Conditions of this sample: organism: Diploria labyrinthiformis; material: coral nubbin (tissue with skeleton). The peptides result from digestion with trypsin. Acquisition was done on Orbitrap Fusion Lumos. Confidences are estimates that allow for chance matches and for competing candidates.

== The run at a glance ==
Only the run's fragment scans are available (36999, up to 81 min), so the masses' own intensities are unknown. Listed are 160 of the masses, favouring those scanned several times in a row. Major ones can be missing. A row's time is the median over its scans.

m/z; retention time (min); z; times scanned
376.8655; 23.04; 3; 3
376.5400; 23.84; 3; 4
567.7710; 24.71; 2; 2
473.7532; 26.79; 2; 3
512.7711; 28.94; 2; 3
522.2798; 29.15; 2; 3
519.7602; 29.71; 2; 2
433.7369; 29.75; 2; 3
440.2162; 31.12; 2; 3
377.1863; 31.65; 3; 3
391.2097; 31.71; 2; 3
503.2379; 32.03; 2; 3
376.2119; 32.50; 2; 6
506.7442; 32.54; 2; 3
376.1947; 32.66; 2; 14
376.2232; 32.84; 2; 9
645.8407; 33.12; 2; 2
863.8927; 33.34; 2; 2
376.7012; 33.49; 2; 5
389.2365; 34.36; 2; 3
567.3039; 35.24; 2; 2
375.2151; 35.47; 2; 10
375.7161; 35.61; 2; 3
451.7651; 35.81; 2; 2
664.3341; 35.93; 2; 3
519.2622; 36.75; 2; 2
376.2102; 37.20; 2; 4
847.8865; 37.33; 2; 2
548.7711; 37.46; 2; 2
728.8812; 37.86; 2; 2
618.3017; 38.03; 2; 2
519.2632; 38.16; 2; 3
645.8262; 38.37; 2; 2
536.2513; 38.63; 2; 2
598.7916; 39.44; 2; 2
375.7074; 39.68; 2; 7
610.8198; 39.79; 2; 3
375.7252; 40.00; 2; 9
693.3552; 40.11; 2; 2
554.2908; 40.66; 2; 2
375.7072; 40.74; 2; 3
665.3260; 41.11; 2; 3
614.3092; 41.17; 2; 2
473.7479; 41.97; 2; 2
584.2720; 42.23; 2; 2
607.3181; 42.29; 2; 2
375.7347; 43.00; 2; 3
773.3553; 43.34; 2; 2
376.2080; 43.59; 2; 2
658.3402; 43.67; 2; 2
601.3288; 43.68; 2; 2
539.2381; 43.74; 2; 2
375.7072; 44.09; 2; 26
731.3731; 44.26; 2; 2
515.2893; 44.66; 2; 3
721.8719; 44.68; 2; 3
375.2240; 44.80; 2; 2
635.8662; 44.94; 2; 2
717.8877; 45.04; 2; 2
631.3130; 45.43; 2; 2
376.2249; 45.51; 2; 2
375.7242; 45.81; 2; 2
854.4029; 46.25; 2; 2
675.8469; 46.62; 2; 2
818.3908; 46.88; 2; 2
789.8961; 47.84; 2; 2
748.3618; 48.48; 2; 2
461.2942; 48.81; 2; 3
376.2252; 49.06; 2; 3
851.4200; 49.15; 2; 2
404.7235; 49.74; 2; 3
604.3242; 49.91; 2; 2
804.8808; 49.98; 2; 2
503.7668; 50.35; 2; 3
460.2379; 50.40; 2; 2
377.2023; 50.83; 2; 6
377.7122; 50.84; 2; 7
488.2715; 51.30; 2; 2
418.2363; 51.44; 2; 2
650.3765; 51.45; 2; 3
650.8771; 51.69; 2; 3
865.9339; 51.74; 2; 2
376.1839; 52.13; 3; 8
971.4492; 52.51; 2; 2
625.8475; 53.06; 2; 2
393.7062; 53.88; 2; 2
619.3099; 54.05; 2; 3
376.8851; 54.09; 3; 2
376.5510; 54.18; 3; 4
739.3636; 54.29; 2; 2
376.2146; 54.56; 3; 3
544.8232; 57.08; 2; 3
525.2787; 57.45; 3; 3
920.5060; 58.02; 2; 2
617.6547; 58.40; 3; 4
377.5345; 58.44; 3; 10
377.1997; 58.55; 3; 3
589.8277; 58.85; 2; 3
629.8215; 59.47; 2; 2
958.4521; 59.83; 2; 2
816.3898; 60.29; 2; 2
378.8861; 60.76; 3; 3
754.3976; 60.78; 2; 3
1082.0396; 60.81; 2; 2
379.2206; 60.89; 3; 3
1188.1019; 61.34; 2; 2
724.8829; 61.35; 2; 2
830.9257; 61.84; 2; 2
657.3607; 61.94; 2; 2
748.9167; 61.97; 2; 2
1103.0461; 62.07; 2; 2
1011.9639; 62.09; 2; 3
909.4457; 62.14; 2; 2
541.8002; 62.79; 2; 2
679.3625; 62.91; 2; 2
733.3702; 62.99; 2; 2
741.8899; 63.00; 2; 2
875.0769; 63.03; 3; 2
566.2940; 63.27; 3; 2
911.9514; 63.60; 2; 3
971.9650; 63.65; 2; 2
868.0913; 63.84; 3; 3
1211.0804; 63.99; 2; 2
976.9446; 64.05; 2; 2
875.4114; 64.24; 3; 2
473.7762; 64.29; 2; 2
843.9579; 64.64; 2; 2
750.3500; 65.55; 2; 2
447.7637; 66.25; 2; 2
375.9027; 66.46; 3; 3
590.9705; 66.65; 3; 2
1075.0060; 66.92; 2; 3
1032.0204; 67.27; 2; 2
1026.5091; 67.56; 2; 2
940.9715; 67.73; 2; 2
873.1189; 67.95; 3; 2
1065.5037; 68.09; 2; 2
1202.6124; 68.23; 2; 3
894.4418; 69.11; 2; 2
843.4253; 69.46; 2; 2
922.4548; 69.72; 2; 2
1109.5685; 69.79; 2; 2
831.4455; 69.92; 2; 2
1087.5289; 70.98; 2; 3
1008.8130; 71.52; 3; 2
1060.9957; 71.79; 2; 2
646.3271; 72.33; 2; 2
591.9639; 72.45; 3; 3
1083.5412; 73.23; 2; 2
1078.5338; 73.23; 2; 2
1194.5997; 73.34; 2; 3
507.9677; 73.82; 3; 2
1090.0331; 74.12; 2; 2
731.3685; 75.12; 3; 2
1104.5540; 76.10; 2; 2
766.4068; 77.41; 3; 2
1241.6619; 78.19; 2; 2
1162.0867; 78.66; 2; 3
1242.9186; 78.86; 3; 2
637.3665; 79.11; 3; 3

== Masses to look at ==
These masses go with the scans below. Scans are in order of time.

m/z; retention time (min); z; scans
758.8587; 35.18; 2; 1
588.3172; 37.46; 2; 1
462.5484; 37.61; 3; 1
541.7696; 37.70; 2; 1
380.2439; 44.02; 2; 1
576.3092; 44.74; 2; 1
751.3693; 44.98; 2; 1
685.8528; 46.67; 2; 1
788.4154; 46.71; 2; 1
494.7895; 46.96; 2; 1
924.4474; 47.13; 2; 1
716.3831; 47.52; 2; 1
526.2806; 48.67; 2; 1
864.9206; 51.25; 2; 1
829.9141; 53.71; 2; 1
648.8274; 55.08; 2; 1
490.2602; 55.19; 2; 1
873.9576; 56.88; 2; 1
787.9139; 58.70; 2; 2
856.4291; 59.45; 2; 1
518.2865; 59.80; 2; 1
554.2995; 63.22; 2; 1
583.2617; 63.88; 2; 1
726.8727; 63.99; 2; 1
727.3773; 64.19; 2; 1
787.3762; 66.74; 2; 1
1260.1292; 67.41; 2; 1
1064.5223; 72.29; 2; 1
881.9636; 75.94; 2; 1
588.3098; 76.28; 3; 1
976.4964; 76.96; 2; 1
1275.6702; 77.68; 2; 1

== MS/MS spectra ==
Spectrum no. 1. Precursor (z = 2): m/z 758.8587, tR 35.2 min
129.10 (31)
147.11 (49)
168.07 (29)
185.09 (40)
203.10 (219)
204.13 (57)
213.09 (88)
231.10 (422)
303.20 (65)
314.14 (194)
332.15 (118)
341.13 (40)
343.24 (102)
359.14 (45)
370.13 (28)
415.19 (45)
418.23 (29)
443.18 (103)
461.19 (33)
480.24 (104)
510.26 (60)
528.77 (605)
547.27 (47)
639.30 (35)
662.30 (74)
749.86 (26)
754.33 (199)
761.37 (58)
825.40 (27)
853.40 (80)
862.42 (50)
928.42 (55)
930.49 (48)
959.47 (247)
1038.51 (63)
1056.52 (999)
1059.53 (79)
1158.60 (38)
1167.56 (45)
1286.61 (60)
Ion assignments: [(147.11, "y1 +K"), (204.13, "y2 +G"), (303.20, "y3 +V"), (418.23, "y4 +D"), (547.27, "y5 +E"), (662.30, "y6 +D"), (761.37, "y7 +V"), (862.42, "y8 +T"), (959.47, "y9 +P"), (480.24, "y9^2"), (1056.52, "y10 +P"), (528.77, "y10^2"), (1286.61, "y12 +TE"), (231.10, "b2 +TE"), (332.15, "b3 +T"), (461.19, "b4 +E"), (129.10, "y1-H2O"), (1038.51, "y10-H2O"), (1167.56, "y11-H2O"), (213.09, "b2-H2O"), (314.14, "b3-H2O"), (443.18, "b4-H2O"), (203.10, "a2"), (510.26, "internal-PPTVD")]
Interpretation: TETEPPTVDEDVGK
How sure: 0.99

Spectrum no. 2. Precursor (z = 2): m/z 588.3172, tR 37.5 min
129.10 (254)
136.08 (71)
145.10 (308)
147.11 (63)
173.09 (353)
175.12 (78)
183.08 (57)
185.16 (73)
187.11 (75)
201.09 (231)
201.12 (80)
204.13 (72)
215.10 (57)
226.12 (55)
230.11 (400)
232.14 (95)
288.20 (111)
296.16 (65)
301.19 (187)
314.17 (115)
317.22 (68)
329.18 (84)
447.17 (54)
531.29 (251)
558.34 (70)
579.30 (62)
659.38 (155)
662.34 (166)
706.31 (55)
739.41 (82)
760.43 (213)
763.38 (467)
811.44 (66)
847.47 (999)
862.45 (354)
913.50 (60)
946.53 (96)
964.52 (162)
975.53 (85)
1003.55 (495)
Ion assignments: [(147.11, "y1 +K"), (204.13, "y2 +G"), (317.22, "y3 +I"), (662.34, "y6 +SEE"), (763.38, "y7 +T"), (862.45, "y8 +V"), (975.53, "y9 +I"), (201.09, "b2 +EA"), (314.17, "b3 +I"), (129.10, "y1-H2O"), (187.11, "y2-NH3"), (183.08, "b2-H2O"), (296.16, "b3-H2O"), (173.09, "a2"), (579.30, "p-H2O^2"), (447.17, "internal-TSEE")]
Interpretation: EAIVTSEEIGK
How sure: 0.99

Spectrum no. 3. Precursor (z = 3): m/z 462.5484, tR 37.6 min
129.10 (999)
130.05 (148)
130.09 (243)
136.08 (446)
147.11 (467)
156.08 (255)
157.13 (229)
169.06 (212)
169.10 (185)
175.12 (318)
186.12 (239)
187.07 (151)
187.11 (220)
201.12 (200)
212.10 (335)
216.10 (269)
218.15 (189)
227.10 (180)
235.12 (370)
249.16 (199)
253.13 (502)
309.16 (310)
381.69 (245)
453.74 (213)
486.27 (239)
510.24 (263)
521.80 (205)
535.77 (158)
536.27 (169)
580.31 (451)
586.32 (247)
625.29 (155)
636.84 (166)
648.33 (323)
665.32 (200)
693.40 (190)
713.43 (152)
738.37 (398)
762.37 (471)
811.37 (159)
Ion assignments: [(156.08, "y1 +H"), (253.13, "y2 +P"), (665.32, "y6"), (762.37, "y7 +P"), (381.69, "y7^2"), (535.77, "y10^2 +PPN"), (187.07, "b2 +EG"), (235.12, "y2-H2O"), (169.06, "b2-H2O"), (536.27, "y10^2 13C")]
Interpretation: EGEPPNPGAFHPH
How sure: 0.99

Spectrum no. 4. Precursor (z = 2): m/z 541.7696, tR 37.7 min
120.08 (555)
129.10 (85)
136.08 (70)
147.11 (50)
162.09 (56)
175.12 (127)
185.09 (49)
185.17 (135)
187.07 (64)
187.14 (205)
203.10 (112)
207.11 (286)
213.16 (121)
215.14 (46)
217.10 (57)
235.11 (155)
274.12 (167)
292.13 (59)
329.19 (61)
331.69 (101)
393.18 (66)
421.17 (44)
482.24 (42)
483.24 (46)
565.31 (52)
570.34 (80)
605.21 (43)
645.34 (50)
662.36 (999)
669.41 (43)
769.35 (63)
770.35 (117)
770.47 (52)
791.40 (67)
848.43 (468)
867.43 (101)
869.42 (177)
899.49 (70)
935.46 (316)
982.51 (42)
Ion assignments: [(175.12, "y1 +R"), (565.31, "y4 +YQV"), (662.36, "y5 +P"), (331.69, "y5^2"), (791.40, "y6 +E"), (848.43, "y7 +G"), (935.46, "y8 +S"), (235.11, "b2 +FS"), (292.13, "b3 +G"), (421.17, "b4 +E"), (645.34, "y5-NH3"), (217.10, "b2-H2O"), (274.12, "b3-H2O"), (207.11, "a2"), (393.18, "a4"), (187.07, "internal-GE"), (120.08, "imm(F)"), (136.08, "imm(Y)")]
Interpretation: FSGEPYQVR
How sure: 0.99

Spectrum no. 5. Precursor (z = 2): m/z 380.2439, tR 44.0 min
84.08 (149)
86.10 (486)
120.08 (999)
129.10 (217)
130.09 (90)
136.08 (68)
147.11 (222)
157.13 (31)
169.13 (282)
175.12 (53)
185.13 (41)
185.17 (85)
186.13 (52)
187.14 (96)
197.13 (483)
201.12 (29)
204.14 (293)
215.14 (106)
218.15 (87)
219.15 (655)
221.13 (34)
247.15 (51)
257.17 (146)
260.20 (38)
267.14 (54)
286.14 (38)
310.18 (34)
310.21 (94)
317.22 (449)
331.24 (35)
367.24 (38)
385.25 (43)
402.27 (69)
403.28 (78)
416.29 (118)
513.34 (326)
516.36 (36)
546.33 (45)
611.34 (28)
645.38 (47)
Ion assignments: [(147.11, "y1 +K"), (218.15, "y2 +A"), (331.24, "y3 +I"), (186.13, "b2 +KG"), (129.10, "y1-H2O"), (130.09, "y1-NH3"), (201.12, "y2-NH3"), (84.08, "imm(K-NH3)"), (86.10, "imm(L/I)")]
Interpretation: KGLEIAK as its M+1 isotope
How sure: 0.55

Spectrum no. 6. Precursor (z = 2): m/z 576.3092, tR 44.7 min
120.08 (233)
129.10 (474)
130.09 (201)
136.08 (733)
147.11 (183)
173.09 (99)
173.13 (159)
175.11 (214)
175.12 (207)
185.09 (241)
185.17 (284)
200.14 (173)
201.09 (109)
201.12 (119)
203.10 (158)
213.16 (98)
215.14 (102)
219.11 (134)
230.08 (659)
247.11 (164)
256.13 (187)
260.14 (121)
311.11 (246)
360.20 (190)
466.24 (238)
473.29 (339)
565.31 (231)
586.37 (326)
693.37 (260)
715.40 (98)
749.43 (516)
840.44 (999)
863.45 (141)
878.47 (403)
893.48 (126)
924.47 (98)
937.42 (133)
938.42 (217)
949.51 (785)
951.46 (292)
Ion assignments: [(175.12, "y1 +R"), (360.20, "y3 +AN"), (473.29, "y4 +L"), (586.37, "y5 +L"), (749.43, "y6 +Y"), (878.47, "y7 +E"), (949.51, "y8 +A"), (203.10, "b2 +TT"), (863.45, "b8"), (185.09, "b2-H2O"), (256.13, "b3-H2O"), (175.11, "a2"), (173.09, "internal-TA"), (201.09, "internal-AE"), (136.08, "imm(Y)")]
Interpretation: TTAEYLLANR
How sure: 0.99

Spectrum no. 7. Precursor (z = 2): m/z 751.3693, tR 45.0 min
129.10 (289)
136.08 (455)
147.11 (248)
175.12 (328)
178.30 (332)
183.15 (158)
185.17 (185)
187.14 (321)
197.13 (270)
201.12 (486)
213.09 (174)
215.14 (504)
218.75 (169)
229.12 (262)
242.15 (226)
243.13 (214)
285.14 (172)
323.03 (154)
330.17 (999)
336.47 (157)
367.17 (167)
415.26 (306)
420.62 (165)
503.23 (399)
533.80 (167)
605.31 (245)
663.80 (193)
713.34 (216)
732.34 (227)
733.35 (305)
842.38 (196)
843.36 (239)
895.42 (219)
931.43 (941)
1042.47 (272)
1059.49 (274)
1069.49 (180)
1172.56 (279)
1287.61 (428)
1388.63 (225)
Ion assignments: [(503.23, "y4"), (732.34, "y6 +TQ"), (931.43, "y8 +AQ"), (1059.49, "y9 +Q"), (1172.56, "y10 +L"), (1287.61, "y11 +D"), (1388.63, "y12 +T"), (215.14, "b2 +IT"), (330.17, "b3 +D"), (842.38, "y7-H2O"), (843.36, "y7-NH3"), (1042.47, "y9-NH3"), (197.13, "b2-H2O"), (187.14, "a2"), (201.12, "internal-DL-CO"), (229.12, "internal-DL"), (242.15, "internal-LQ"), (285.14, "internal-HF"), (367.17, "internal-TQH")]
Interpretation: ITDLQAQTQHFAE
How sure: 0.99

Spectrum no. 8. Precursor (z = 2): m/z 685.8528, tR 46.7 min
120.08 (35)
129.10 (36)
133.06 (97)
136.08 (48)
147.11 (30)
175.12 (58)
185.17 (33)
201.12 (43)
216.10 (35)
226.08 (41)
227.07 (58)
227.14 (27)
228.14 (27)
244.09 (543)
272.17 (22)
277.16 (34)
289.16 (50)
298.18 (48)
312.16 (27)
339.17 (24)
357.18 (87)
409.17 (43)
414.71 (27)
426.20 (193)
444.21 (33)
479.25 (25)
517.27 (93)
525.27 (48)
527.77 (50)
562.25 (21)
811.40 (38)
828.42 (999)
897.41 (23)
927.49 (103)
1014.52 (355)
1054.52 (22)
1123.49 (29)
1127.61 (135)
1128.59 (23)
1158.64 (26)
Ion assignments: [(175.12, "y1 +R"), (289.16, "y2 +N"), (517.27, "y4 +VE"), (828.42, "y7 +PVD"), (414.71, "y7^2"), (927.49, "y8 +V"), (1014.52, "y9 +S"), (1127.61, "y10 +I"), (244.09, "b2 +DQ"), (357.18, "b3 +I"), (444.21, "b4 +S"), (811.40, "y7-NH3"), (226.08, "b2-H2O"), (227.07, "b2-NH3"), (339.17, "b3-H2O"), (426.20, "b4-H2O"), (525.27, "b5-H2O"), (216.10, "a2"), (201.12, "internal-IS"), (312.16, "internal-PVD")]
Interpretation: DQISVPVDVENR
How sure: 0.99

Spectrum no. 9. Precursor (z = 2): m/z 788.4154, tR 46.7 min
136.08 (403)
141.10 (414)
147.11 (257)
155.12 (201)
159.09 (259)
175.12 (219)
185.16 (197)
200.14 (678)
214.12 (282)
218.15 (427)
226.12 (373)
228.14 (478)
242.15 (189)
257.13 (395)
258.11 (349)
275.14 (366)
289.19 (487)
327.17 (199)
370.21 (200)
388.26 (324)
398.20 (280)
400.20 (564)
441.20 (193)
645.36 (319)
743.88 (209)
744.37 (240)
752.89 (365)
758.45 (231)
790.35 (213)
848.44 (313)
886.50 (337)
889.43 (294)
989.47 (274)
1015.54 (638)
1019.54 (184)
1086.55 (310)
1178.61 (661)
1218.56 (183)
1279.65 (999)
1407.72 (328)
Ion assignments: [(147.11, "y1 +K"), (218.15, "y2 +A"), (289.19, "y3 +A"), (388.26, "y4 +V"), (645.36, "y6 +EQ"), (758.45, "y7 +L"), (886.50, "y8 +Q"), (1015.54, "y9 +E"), (1178.61, "y10 +Y"), (1279.65, "y11 +T"), (1407.72, "y12 +Q"), (752.89, "y13^2 +P"), (398.20, "b4"), (200.14, "y2-H2O"), (743.88, "y13-H2O^2"), (744.37, "y13-NH3^2"), (141.10, "a2"), (370.21, "a4"), (226.12, "internal-PQ"), (228.14, "internal-QV"), (242.15, "internal-QL"), (258.11, "internal-EQ"), (327.17, "internal-PQT"), (136.08, "imm(Y)")]
Interpretation: APQTYEQLEQVAAK
How sure: 0.90

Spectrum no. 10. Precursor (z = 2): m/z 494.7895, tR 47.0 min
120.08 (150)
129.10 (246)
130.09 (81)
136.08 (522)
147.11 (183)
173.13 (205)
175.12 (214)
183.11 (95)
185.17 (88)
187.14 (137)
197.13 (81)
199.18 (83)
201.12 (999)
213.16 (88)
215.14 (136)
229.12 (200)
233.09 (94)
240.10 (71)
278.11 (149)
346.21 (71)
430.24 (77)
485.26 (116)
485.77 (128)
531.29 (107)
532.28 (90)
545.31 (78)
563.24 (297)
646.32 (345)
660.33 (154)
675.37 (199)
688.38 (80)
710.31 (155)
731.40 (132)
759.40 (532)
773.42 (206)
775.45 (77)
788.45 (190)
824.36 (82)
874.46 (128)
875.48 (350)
Ion assignments: [(147.11, "y1 +K"), (346.21, "y3 +AQ"), (675.37, "y6 +TDI"), (788.45, "y7 +L"), (875.48, "y8 +S"), (201.12, "b2 +IS"), (129.10, "y1-H2O"), (130.09, "y1-NH3"), (183.11, "b2-H2O"), (173.13, "a2")]
Interpretation: ISLTDIAQK
How sure: 0.98

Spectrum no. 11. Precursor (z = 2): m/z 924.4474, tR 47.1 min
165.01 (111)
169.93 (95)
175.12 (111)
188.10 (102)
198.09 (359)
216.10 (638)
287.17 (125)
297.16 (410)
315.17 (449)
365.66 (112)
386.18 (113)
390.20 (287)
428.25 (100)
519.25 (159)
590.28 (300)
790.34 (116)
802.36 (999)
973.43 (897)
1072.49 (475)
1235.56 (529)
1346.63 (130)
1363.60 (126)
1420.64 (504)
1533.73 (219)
Ion assignments: [(1072.49, "y11"), (1235.56, "y12 +Y"), (1363.60, "y13 +Q"), (1420.64, "y14 +G"), (1533.73, "y15 +L"), (216.10, "b2 +NT"), (315.17, "b3 +V"), (428.25, "b4 +L"), (198.09, "b2-H2O"), (297.16, "b3-H2O"), (188.10, "a2"), (287.17, "a3")]
Interpretation: NTVLGQYIGNPDAEGDGK
How sure: 0.90

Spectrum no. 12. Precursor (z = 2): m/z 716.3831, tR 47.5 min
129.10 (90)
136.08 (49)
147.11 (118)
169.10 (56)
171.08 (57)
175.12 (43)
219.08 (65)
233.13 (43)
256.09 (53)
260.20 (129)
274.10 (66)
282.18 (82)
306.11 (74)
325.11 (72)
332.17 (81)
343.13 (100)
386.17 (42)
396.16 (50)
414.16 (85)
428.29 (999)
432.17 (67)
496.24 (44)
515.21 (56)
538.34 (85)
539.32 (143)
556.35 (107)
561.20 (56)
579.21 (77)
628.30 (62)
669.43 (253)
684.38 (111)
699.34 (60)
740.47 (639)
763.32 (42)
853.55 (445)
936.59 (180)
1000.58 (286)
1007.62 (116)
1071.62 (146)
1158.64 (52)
Ion assignments: [(147.11, "y1 +K"), (260.20, "y2 +L"), (428.29, "y4 +PA"), (556.35, "y5 +Q"), (669.43, "y6 +L"), (1000.58, "y9 +MIS"), (1071.62, "y10 +A"), (1158.64, "y11 +S"), (274.10, "b3 +GDT"), (432.17, "b5 +SA"), (763.32, "b8 +MIS"), (129.10, "y1-H2O"), (539.32, "y5-NH3"), (256.09, "b3-H2O"), (343.13, "b4-H2O"), (414.16, "b5-H2O"), (169.10, "internal-PA"), (282.18, "internal-PAL"), (332.17, "internal-MIS")]
Interpretation: GDTSAMISLQPALK
How sure: 0.99

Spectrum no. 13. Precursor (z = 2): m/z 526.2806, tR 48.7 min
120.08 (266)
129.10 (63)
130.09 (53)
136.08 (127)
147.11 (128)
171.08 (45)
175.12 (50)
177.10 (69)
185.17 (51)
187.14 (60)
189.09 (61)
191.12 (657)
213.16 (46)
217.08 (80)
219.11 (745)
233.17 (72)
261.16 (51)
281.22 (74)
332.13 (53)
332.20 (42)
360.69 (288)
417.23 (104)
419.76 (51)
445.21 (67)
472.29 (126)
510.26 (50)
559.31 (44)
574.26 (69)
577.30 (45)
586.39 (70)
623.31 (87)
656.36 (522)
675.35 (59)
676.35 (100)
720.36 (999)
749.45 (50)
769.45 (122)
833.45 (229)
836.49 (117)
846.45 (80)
Ion assignments: [(147.11, "y1 +K"), (623.31, "y5"), (720.36, "y6 +P"), (360.69, "y6^2"), (833.45, "y7 +L"), (417.23, "y7^2"), (219.11, "b2 +AF"), (332.20, "b3 +L"), (129.10, "y1-H2O"), (130.09, "y1-NH3"), (656.36, "y6-CH4SO"), (769.45, "y7-CH4SO"), (191.12, "a2"), (233.17, "internal-FL-CO"), (261.16, "internal-FL"), (332.13, "internal-PSM[+15.9949]"), (445.21, "internal-LPSM[+15.9949]"), (574.26, "internal-PSM[+15.9949]LE"), (120.08, "imm(F)")]
Interpretation: AFLPSM[+15.9949]LEK
How sure: 0.95

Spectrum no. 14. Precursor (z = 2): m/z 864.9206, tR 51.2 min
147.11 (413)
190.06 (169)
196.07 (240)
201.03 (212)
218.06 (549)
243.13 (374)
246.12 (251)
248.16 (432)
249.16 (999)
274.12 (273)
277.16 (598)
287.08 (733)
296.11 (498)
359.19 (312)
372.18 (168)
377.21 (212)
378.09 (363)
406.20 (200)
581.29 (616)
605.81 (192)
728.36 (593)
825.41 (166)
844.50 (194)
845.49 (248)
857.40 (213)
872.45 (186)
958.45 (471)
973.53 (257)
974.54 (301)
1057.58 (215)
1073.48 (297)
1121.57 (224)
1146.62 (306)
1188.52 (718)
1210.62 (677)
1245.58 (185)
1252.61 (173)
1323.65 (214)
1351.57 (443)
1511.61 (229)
Ion assignments: [(147.11, "y1 +K"), (845.49, "y7"), (974.54, "y8 +E"), (1121.57, "y9 +M[+15.9949]"), (1252.61, "y10 +M"), (1323.65, "y11 +A"), (277.16, "b2 +YL"), (406.20, "b3 +E"), (249.16, "a2")]
Interpretation: YLEAMM[+15.9949]ESQQ[+0.9840]QLIK
How sure: 0.30
Close rivals: YLEAMM[+15.9949]ESQQQ[+0.9840]LIK 0.25; YLEAMM[+15.9949]ESQ[+0.9840]QQLIK 0.20

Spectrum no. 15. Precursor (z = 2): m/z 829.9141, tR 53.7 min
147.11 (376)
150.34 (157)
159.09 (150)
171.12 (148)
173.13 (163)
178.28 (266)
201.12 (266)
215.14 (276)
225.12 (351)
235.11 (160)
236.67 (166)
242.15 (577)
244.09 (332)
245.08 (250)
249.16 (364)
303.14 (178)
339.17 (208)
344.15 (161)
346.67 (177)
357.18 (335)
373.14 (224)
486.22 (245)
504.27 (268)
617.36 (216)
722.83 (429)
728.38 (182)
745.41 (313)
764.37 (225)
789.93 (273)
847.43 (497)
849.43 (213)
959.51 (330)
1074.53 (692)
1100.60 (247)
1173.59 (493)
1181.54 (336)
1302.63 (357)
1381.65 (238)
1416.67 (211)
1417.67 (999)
Ion assignments: [(147.11, "y1 +K"), (504.27, "y4 +N[+0.9840]LE"), (617.36, "y5 +L"), (745.41, "y6 +Q"), (959.51, "y8 +DV"), (1074.53, "y9 +D"), (1173.59, "y10 +V"), (1302.63, "y11 +E"), (1417.67, "y12 +D"), (242.15, "b2 +LQ"), (357.18, "b3 +D"), (486.22, "b4 +E"), (728.38, "y6-NH3"), (764.37, "y13-H2O^2"), (225.12, "b2-NH3"), (339.17, "b3-H2O"), (244.09, "internal-QD"), (245.08, "internal-DE"), (344.15, "internal-DEV"), (373.14, "internal-QDE")]
Interpretation: LQDEVDDVQLN[+0.9840]LEK
How sure: 0.90

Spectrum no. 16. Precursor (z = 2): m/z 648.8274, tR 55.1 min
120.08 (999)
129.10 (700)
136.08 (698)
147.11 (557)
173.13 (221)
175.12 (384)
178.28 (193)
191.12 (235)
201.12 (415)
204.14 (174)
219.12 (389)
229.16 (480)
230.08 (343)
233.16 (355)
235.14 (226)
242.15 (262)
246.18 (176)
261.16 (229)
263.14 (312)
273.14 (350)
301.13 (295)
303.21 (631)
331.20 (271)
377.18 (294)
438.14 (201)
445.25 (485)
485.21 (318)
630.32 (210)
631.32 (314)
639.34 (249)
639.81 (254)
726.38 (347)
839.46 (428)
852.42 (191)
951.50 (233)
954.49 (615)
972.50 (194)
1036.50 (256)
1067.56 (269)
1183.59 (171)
Ion assignments: [(175.12, "y1 +R"), (639.34, "y5"), (726.38, "y6 +S"), (839.46, "y7 +L"), (954.49, "y8 +D"), (1067.56, "y9 +I"), (230.08, "b2 +ND"), (639.81, "p-H2O^2"), (136.08, "imm(Y)")]
Interpretation: NDIDLSYITSR
How sure: 0.95

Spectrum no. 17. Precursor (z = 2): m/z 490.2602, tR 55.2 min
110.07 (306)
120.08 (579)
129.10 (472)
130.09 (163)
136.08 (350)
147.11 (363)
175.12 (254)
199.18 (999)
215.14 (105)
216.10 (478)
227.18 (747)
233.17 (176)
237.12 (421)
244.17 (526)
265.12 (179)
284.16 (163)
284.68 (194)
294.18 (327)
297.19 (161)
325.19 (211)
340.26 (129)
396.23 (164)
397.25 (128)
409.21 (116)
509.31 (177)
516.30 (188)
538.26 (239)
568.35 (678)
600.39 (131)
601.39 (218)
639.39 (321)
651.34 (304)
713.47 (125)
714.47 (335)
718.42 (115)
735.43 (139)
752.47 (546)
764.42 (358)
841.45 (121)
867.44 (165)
Ion assignments: [(147.11, "y1 +K"), (294.18, "y2 +F"), (409.21, "y3 +D"), (538.26, "y4 +E"), (651.34, "y5 +L"), (764.42, "y6 +I"), (216.10, "b2 +TN"), (129.10, "y1-H2O"), (130.09, "y1-NH3"), (120.08, "imm(F)")]
Interpretation: TNILEDFK
How sure: 0.99

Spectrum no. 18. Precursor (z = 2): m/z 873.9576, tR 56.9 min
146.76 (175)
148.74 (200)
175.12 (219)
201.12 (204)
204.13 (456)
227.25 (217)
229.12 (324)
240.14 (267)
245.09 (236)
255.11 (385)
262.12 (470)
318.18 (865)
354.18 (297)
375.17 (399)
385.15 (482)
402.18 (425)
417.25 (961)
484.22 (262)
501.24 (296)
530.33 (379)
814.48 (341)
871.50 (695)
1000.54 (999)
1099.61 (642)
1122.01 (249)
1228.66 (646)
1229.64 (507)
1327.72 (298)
Ion assignments: [(204.13, "y2 +GK"), (318.18, "y3 +N"), (417.25, "y4 +V"), (530.33, "y5 +I"), (814.48, "y8 +GNL"), (871.50, "y9 +G"), (1000.54, "y10 +E"), (1099.61, "y11 +V"), (1228.66, "y12 +E"), (1327.72, "y13 +V"), (262.12, "b2 +FN"), (245.09, "b2-NH3"), (402.18, "b4-H2O"), (501.24, "b5-H2O"), (201.12, "internal-TV"), (229.12, "internal-VE")]
Interpretation: FNGTVEVEGGNLIVNGK
How sure: 0.99

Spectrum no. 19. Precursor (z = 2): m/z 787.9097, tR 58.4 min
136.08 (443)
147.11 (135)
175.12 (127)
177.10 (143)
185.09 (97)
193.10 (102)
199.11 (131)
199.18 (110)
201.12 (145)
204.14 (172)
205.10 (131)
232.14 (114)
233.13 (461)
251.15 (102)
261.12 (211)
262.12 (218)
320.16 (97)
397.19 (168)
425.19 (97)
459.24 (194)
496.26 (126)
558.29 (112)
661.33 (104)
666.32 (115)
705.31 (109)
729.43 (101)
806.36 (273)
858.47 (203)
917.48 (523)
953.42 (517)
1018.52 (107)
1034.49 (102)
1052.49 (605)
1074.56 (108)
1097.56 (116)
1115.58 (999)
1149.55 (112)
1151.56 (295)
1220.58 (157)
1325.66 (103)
Ion assignments: [(175.12, "y1 +R"), (232.14, "y2 +G"), (729.43, "y7"), (858.47, "y8 +E"), (1325.66, "b12-H2O")]
Interpretation: ENVM[+15.9949]NLEVVLADGR
How sure: 0.30

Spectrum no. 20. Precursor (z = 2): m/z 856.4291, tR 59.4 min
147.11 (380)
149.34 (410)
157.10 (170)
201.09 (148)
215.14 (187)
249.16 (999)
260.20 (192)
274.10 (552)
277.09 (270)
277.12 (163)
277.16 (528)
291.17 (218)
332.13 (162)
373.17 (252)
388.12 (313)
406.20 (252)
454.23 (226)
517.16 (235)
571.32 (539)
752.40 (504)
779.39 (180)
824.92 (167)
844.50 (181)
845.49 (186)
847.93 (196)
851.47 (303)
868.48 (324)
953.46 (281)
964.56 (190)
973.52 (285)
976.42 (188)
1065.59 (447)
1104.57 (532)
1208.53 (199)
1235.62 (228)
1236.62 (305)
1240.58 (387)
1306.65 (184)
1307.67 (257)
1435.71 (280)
Ion assignments: [(147.11, "y1 +K"), (260.20, "y2 +I"), (844.50, "y7"), (973.52, "y8 +E"), (1104.57, "y9 +M"), (1235.62, "y10 +M"), (1306.65, "y11 +A"), (1435.71, "y12 +E"), (277.16, "b2 +YL"), (406.20, "b3 +E"), (249.16, "a2"), (332.13, "internal-EAM"), (1236.62, "y10 13C")]
Interpretation: YLEAMMESQQQLIK
How sure: 0.99

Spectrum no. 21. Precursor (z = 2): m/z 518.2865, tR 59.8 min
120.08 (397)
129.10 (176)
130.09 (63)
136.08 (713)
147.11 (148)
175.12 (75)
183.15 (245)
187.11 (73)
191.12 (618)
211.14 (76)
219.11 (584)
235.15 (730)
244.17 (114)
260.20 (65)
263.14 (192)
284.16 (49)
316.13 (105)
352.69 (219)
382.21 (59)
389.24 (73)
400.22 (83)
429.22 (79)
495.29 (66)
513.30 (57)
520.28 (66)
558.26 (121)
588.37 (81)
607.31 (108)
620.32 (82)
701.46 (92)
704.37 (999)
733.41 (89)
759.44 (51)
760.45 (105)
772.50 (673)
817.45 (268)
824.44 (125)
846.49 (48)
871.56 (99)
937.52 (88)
Against scan 13, this peptide measures about 15.99 Da lighter. Recurring here: scan 13's b2 and y1. Moved by the same mass, divided by the ion's charge: scan 13's y5 to 607.31, y6 to 704.37, y6^2 to 352.69, y7 to 817.45.
Ion assignments: [(147.11, "y1 +K"), (389.24, "y3 +LE"), (520.28, "y4 +M"), (607.31, "y5 +S"), (704.37, "y6 +P"), (352.69, "y6^2"), (817.45, "y7 +L"), (219.11, "b2 +AF"), (129.10, "y1-H2O"), (130.09, "y1-NH3"), (400.22, "y7-H2O^2"), (191.12, "a2"), (183.15, "internal-LP-CO"), (211.14, "internal-LP"), (316.13, "internal-PSM"), (429.22, "internal-LPSM"), (558.26, "internal-PSMLE"), (120.08, "imm(F)")]
Interpretation: AFLPSMLEK
How sure: 0.90

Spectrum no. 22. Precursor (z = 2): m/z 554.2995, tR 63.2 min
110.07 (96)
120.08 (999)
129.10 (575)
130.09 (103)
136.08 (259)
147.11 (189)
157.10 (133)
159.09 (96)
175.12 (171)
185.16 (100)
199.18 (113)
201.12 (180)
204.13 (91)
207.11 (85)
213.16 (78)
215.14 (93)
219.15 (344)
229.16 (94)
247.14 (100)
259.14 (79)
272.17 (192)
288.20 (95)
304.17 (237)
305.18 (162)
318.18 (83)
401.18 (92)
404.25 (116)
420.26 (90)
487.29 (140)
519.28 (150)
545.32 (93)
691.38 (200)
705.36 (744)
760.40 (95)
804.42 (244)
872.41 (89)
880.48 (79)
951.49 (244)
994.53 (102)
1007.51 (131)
Ion assignments: [(147.11, "y1 +K"), (204.13, "y2 +G"), (305.18, "y3 +T"), (404.25, "y4 +V"), (519.28, "y5 +D"), (705.36, "y6 +W"), (804.42, "y7 +V"), (951.49, "y8 +F"), (157.10, "b2 +GV"), (304.17, "b3 +F"), (130.09, "y1-NH3"), (129.10, "a2"), (201.12, "internal-VT"), (219.15, "internal-VF-CO"), (247.14, "internal-VF"), (401.18, "internal-VWD"), (120.08, "imm(F)"), (159.09, "imm(W)")]
Interpretation: GVFVWDVTGK
How sure: 0.99

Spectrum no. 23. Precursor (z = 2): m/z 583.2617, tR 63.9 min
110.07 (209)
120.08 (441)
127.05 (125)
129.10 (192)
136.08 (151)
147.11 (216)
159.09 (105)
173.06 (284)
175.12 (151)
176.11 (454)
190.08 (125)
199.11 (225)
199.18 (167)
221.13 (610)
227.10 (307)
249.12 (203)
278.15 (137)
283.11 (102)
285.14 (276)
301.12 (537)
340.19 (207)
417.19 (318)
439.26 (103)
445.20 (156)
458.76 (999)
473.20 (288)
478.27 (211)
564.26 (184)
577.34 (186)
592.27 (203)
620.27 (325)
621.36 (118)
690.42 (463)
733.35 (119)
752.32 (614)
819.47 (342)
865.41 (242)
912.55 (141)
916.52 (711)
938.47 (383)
Ion assignments: [(417.19, "y4"), (564.26, "y5 +F"), (752.32, "y7 +GM"), (865.41, "y8 +L"), (173.06, "b2 +GD"), (301.12, "b3 +Q"), (283.11, "b3-H2O"), (473.20, "internal-GMFH"), (110.07, "imm(H)"), (120.08, "imm(F)")]
Interpretation: GDQLGMFHFGG
How sure: 0.99

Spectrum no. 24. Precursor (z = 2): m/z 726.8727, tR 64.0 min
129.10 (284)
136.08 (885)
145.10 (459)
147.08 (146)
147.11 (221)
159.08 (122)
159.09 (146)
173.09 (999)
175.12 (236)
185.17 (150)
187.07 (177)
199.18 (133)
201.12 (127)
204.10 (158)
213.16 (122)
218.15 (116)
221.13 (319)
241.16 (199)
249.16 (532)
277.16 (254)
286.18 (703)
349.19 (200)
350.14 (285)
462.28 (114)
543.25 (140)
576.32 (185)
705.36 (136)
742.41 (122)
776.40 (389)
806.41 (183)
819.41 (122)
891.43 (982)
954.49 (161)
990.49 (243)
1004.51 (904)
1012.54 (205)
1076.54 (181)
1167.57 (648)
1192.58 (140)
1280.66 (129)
Ion assignments: [(147.11, "y1 +K"), (218.15, "y2 +A"), (349.19, "y3 +M"), (462.28, "y4 +L"), (576.32, "y5 +N"), (705.36, "y6 +E"), (776.40, "y7 +A"), (891.43, "y8 +D"), (1004.51, "y9 +L"), (1167.57, "y10 +Y"), (1280.66, "y11 +L"), (173.09, "b2 +TA"), (286.18, "b3 +L"), (129.10, "y1-H2O"), (201.12, "y2-NH3"), (145.10, "a2"), (159.08, "internal-DA-CO"), (187.07, "internal-DA"), (249.16, "internal-LY-CO"), (277.16, "internal-LY"), (136.08, "imm(Y)")]
Interpretation: TALYLDAENLMAK
How sure: 0.90

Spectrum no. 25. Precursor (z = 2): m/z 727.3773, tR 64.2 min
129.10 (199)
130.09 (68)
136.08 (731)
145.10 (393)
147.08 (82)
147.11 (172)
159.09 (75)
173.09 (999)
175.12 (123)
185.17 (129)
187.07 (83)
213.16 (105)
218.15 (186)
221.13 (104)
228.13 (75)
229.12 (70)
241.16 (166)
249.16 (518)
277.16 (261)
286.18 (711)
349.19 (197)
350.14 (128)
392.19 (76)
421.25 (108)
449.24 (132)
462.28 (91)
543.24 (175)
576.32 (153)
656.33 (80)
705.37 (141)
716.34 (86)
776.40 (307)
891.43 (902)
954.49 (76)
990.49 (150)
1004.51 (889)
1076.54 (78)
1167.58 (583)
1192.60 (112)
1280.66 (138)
Ion assignments: [(147.11, "y1 +K"), (218.15, "y2 +A"), (349.19, "y3 +M"), (462.28, "y4 +L"), (576.32, "y5 +N"), (705.37, "y6 +E"), (776.40, "y7 +A"), (891.43, "y8 +D"), (1004.51, "y9 +L"), (1167.58, "y10 +Y"), (1280.66, "y11 +L"), (173.09, "b2 +TA"), (286.18, "b3 +L"), (449.24, "b4 +Y"), (129.10, "y1-H2O"), (130.09, "y1-NH3"), (145.10, "a2"), (421.25, "a4"), (187.07, "internal-DA"), (228.13, "internal-NL"), (229.12, "internal-LD"), (249.16, "internal-LY-CO"), (277.16, "internal-LY"), (392.19, "internal-YLD"), (136.08, "imm(Y)")]
Interpretation: TALYLDAENLMAK as its M+1 isotope
How sure: 0.99

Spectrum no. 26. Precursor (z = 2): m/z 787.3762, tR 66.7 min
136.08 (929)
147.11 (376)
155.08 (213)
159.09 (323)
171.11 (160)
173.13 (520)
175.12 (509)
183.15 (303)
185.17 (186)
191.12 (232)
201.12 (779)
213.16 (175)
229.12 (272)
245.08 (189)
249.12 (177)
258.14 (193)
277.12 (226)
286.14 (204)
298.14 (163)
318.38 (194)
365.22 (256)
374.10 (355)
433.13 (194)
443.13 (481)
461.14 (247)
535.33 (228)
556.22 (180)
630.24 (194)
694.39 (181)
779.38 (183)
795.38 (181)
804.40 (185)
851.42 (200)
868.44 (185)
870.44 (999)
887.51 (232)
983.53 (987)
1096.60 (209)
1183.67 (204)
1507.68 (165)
Ion assignments: none
Interpretation: unidentified

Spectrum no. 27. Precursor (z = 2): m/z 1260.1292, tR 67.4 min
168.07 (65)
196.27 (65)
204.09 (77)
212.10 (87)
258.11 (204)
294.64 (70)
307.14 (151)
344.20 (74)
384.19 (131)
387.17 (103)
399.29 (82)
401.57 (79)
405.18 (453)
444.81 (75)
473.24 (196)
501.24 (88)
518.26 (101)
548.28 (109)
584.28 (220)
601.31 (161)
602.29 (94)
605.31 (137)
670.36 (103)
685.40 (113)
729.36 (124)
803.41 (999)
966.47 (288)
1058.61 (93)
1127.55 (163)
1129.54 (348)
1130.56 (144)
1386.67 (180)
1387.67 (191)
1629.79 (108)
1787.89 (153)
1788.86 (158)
Ion assignments: [(307.14, "y2 +C[+57.0215]K"), (548.28, "y5 +GAI"), (605.31, "y6 +G"), (803.41, "y8 +PT"), (966.47, "y9 +Y"), (1129.54, "y10 +Y"), (1386.67, "y13 +TGV"), (1629.79, "y16 +GSV"), (1787.89, "y18 +GT"), (258.11, "b2 +QE"), (405.18, "b3 +F"), (518.26, "b4 +I"), (387.17, "b3-H2O"), (501.24, "b4-NH3"), (601.31, "b5-H2O"), (602.29, "b5-NH3"), (384.19, "internal-PTGGA"), (1387.67, "y13 13C")]
Interpretation: QEFITIGTGSVTGVYYPTGGAIC[+57.0215]K
How sure: 0.99

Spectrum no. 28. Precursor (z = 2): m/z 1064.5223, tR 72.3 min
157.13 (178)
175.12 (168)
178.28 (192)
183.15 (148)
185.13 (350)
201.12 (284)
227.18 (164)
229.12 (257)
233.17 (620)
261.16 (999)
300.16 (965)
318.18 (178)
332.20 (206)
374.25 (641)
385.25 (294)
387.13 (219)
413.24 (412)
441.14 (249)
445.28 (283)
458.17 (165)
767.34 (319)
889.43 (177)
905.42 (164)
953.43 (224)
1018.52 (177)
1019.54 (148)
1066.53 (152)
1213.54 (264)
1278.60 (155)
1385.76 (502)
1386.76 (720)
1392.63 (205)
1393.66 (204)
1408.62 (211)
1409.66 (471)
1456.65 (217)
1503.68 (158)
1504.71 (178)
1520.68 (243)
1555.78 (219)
Ion assignments: [(767.34, "y6"), (953.43, "y7 +W"), (1066.53, "y8 +L"), (1213.54, "y9 +M[+15.9949]"), (1456.65, "y11 +DQ"), (261.16, "b2 +FL"), (374.25, "b3 +L"), (445.28, "b4 +A"), (889.43, "y7-CH4SO"), (1392.63, "y11-CH4SO"), (233.17, "a2")]
Interpretation: FLLAVQDQM[+15.9949]LWM[+15.9949]NDMLK
How sure: 0.50
Close rivals: FLLAVQDQM[+15.9949]LWMNDM[+15.9949]LK 0.50

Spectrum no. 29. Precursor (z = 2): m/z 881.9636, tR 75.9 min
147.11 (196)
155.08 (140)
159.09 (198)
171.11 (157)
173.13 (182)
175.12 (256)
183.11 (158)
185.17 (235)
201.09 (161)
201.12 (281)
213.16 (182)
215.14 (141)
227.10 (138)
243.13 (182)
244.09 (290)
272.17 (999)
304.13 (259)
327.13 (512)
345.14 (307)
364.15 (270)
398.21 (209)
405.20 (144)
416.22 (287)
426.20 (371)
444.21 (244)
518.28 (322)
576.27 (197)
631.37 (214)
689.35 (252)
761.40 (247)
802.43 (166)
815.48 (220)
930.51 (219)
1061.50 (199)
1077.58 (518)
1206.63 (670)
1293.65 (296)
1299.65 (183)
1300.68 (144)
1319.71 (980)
Ion assignments: [(147.11, "y1 +K"), (405.20, "y3 +EE"), (518.28, "y4 +L"), (631.37, "y5 +L"), (815.48, "y7 +LA"), (930.51, "y8 +D"), (1077.58, "y9 +F"), (1206.63, "y10 +E"), (1319.71, "y11 +I"), (244.09, "b3 +AGD"), (345.14, "b4 +T"), (444.21, "b5 +V"), (1061.50, "b10"), (327.13, "b4-H2O"), (426.20, "b5-H2O"), (416.22, "a5"), (173.13, "internal-TV-CO"), (183.11, "internal-TV-H2O"), (185.17, "internal-VI-CO"), (201.12, "internal-TV"), (213.16, "internal-VI"), (215.14, "internal-IE-CO"), (243.13, "internal-IE")]
Interpretation: AGDTVIEFDLALLEEK
How sure: 0.99

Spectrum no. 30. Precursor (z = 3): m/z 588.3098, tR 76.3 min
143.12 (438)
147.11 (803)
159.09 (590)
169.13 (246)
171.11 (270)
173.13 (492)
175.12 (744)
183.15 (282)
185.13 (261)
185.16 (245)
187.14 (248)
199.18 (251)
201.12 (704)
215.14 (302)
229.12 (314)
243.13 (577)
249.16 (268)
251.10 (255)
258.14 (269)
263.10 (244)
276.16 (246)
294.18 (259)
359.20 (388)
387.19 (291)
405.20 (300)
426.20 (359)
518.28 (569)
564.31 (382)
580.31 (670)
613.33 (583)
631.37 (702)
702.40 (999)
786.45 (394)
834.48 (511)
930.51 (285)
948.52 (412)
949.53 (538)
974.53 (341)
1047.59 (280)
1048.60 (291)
The same neutral mass as scan 29, in a different charge state and at about the same time. The peaks in common include that scan's y1, y3, y4, y5 and y8.
Ion assignments: [(147.11, "y1 +K"), (276.16, "y2 +E"), (405.20, "y3 +E"), (518.28, "y4 +L"), (631.37, "y5 +L"), (702.40, "y6 +A"), (930.51, "y8 +DL"), (258.14, "y2-H2O"), (387.19, "y3-H2O"), (426.20, "b5-H2O")]
Interpretation: AGDTVIEFDLALLEEK
How sure: 0.90

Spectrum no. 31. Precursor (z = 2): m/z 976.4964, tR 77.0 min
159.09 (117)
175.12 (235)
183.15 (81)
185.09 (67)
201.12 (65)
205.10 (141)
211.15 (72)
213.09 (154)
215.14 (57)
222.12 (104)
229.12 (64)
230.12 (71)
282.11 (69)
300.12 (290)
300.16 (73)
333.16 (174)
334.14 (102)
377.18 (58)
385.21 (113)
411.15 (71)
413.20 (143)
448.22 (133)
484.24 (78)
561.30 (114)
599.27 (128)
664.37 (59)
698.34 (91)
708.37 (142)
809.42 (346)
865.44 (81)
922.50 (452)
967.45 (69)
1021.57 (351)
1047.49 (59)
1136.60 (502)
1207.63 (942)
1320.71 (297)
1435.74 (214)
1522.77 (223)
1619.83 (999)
Ion assignments: [(175.12, "y1 +R"), (922.50, "y8"), (1021.57, "y9 +V"), (1136.60, "y10 +D"), (1207.63, "y11 +A"), (1320.71, "y12 +I"), (1435.74, "y13 +D"), (1522.77, "y14 +S"), (1619.83, "y15 +P"), (205.10, "b2 +FG"), (333.16, "b3 +Q"), (865.44, "y16-H2O^2"), (185.09, "internal-PS"), (201.12, "internal-VT"), (229.12, "internal-DI"), (282.11, "internal-PSD-H2O"), (300.12, "internal-PSD"), (300.16, "internal-DIA"), (385.21, "internal-ADVV"), (413.20, "internal-PSDI"), (484.24, "internal-PSDIA"), (599.27, "internal-PSDIAD")]
Interpretation: FGQPSDIADVVTFLASER
How sure: 0.99

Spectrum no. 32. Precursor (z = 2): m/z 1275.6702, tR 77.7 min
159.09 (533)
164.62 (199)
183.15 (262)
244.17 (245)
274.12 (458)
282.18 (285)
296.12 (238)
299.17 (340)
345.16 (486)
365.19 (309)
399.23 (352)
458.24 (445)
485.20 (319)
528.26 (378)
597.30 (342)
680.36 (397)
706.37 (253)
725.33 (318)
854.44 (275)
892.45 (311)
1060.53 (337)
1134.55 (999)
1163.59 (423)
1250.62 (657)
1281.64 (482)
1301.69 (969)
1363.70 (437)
Ion assignments: [(365.19, "y3 +MSK"), (706.37, "y6 +VLE"), (892.45, "y8 +GE"), (1163.59, "y11 +TGL"), (1250.62, "y12 +S"), (1363.70, "y13 +L"), (274.12, "b3 +AMA"), (345.16, "b4 +A"), (458.24, "b5 +L"), (399.23, "internal-LGEV")]
Interpretation: AMAALLSGETQLLSTGLGEVLEMSK as its M+1 isotope
How sure: 0.85

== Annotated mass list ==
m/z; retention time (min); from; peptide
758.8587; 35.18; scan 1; TETEPPTVDEDVGK
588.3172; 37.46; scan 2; EAIVTSEEIGK
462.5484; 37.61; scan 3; EGEPPNPGAFHPH
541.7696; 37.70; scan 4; FSGEPYQVR
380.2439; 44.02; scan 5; KGLEIAK as its M+1 isotope (uncertain)
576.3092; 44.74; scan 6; TTAEYLLANR
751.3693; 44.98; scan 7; ITDLQAQTQHFAE
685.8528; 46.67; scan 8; DQISVPVDVENR
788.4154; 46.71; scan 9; APQTYEQLEQVAAK
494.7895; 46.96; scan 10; ISLTDIAQK
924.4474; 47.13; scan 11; NTVLGQYIGNPDAEGDGK
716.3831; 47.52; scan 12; GDTSAMISLQPALK
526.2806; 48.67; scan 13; AFLPSM[+15.9949]LEK
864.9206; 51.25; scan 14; YLEAMM[+15.9949]ESQQ[+0.9840]QLIK (only a guess)
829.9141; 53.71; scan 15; LQDEVDDVQLN[+0.9840]LEK
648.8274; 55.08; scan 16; NDIDLSYITSR
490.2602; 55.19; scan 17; TNILEDFK
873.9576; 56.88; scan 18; FNGTVEVEGGNLIVNGK
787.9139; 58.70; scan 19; ENVM[+15.9949]NLEVVLADGR (only a guess)
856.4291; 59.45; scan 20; YLEAMMESQQQLIK
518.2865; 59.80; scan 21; AFLPSMLEK
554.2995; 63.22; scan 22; GVFVWDVTGK
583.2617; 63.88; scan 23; GDQLGMFHFGG
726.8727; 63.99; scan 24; TALYLDAENLMAK
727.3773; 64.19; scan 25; TALYLDAENLMAK as its M+1 isotope
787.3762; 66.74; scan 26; unknown
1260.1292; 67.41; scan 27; QEFITIGTGSVTGVYYPTGGAIC[+57.0215]K
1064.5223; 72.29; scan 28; FLLAVQDQM[+15.9949]LWM[+15.9949]NDMLK (site uncertain)
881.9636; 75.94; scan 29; AGDTVIEFDLALLEEK
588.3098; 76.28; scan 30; AGDTVIEFDLALLEEK
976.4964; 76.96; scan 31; FGQPSDIADVVTFLASER
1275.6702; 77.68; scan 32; AMAALLSGETQLLSTGLGEVLEMSK as its M+1 isotope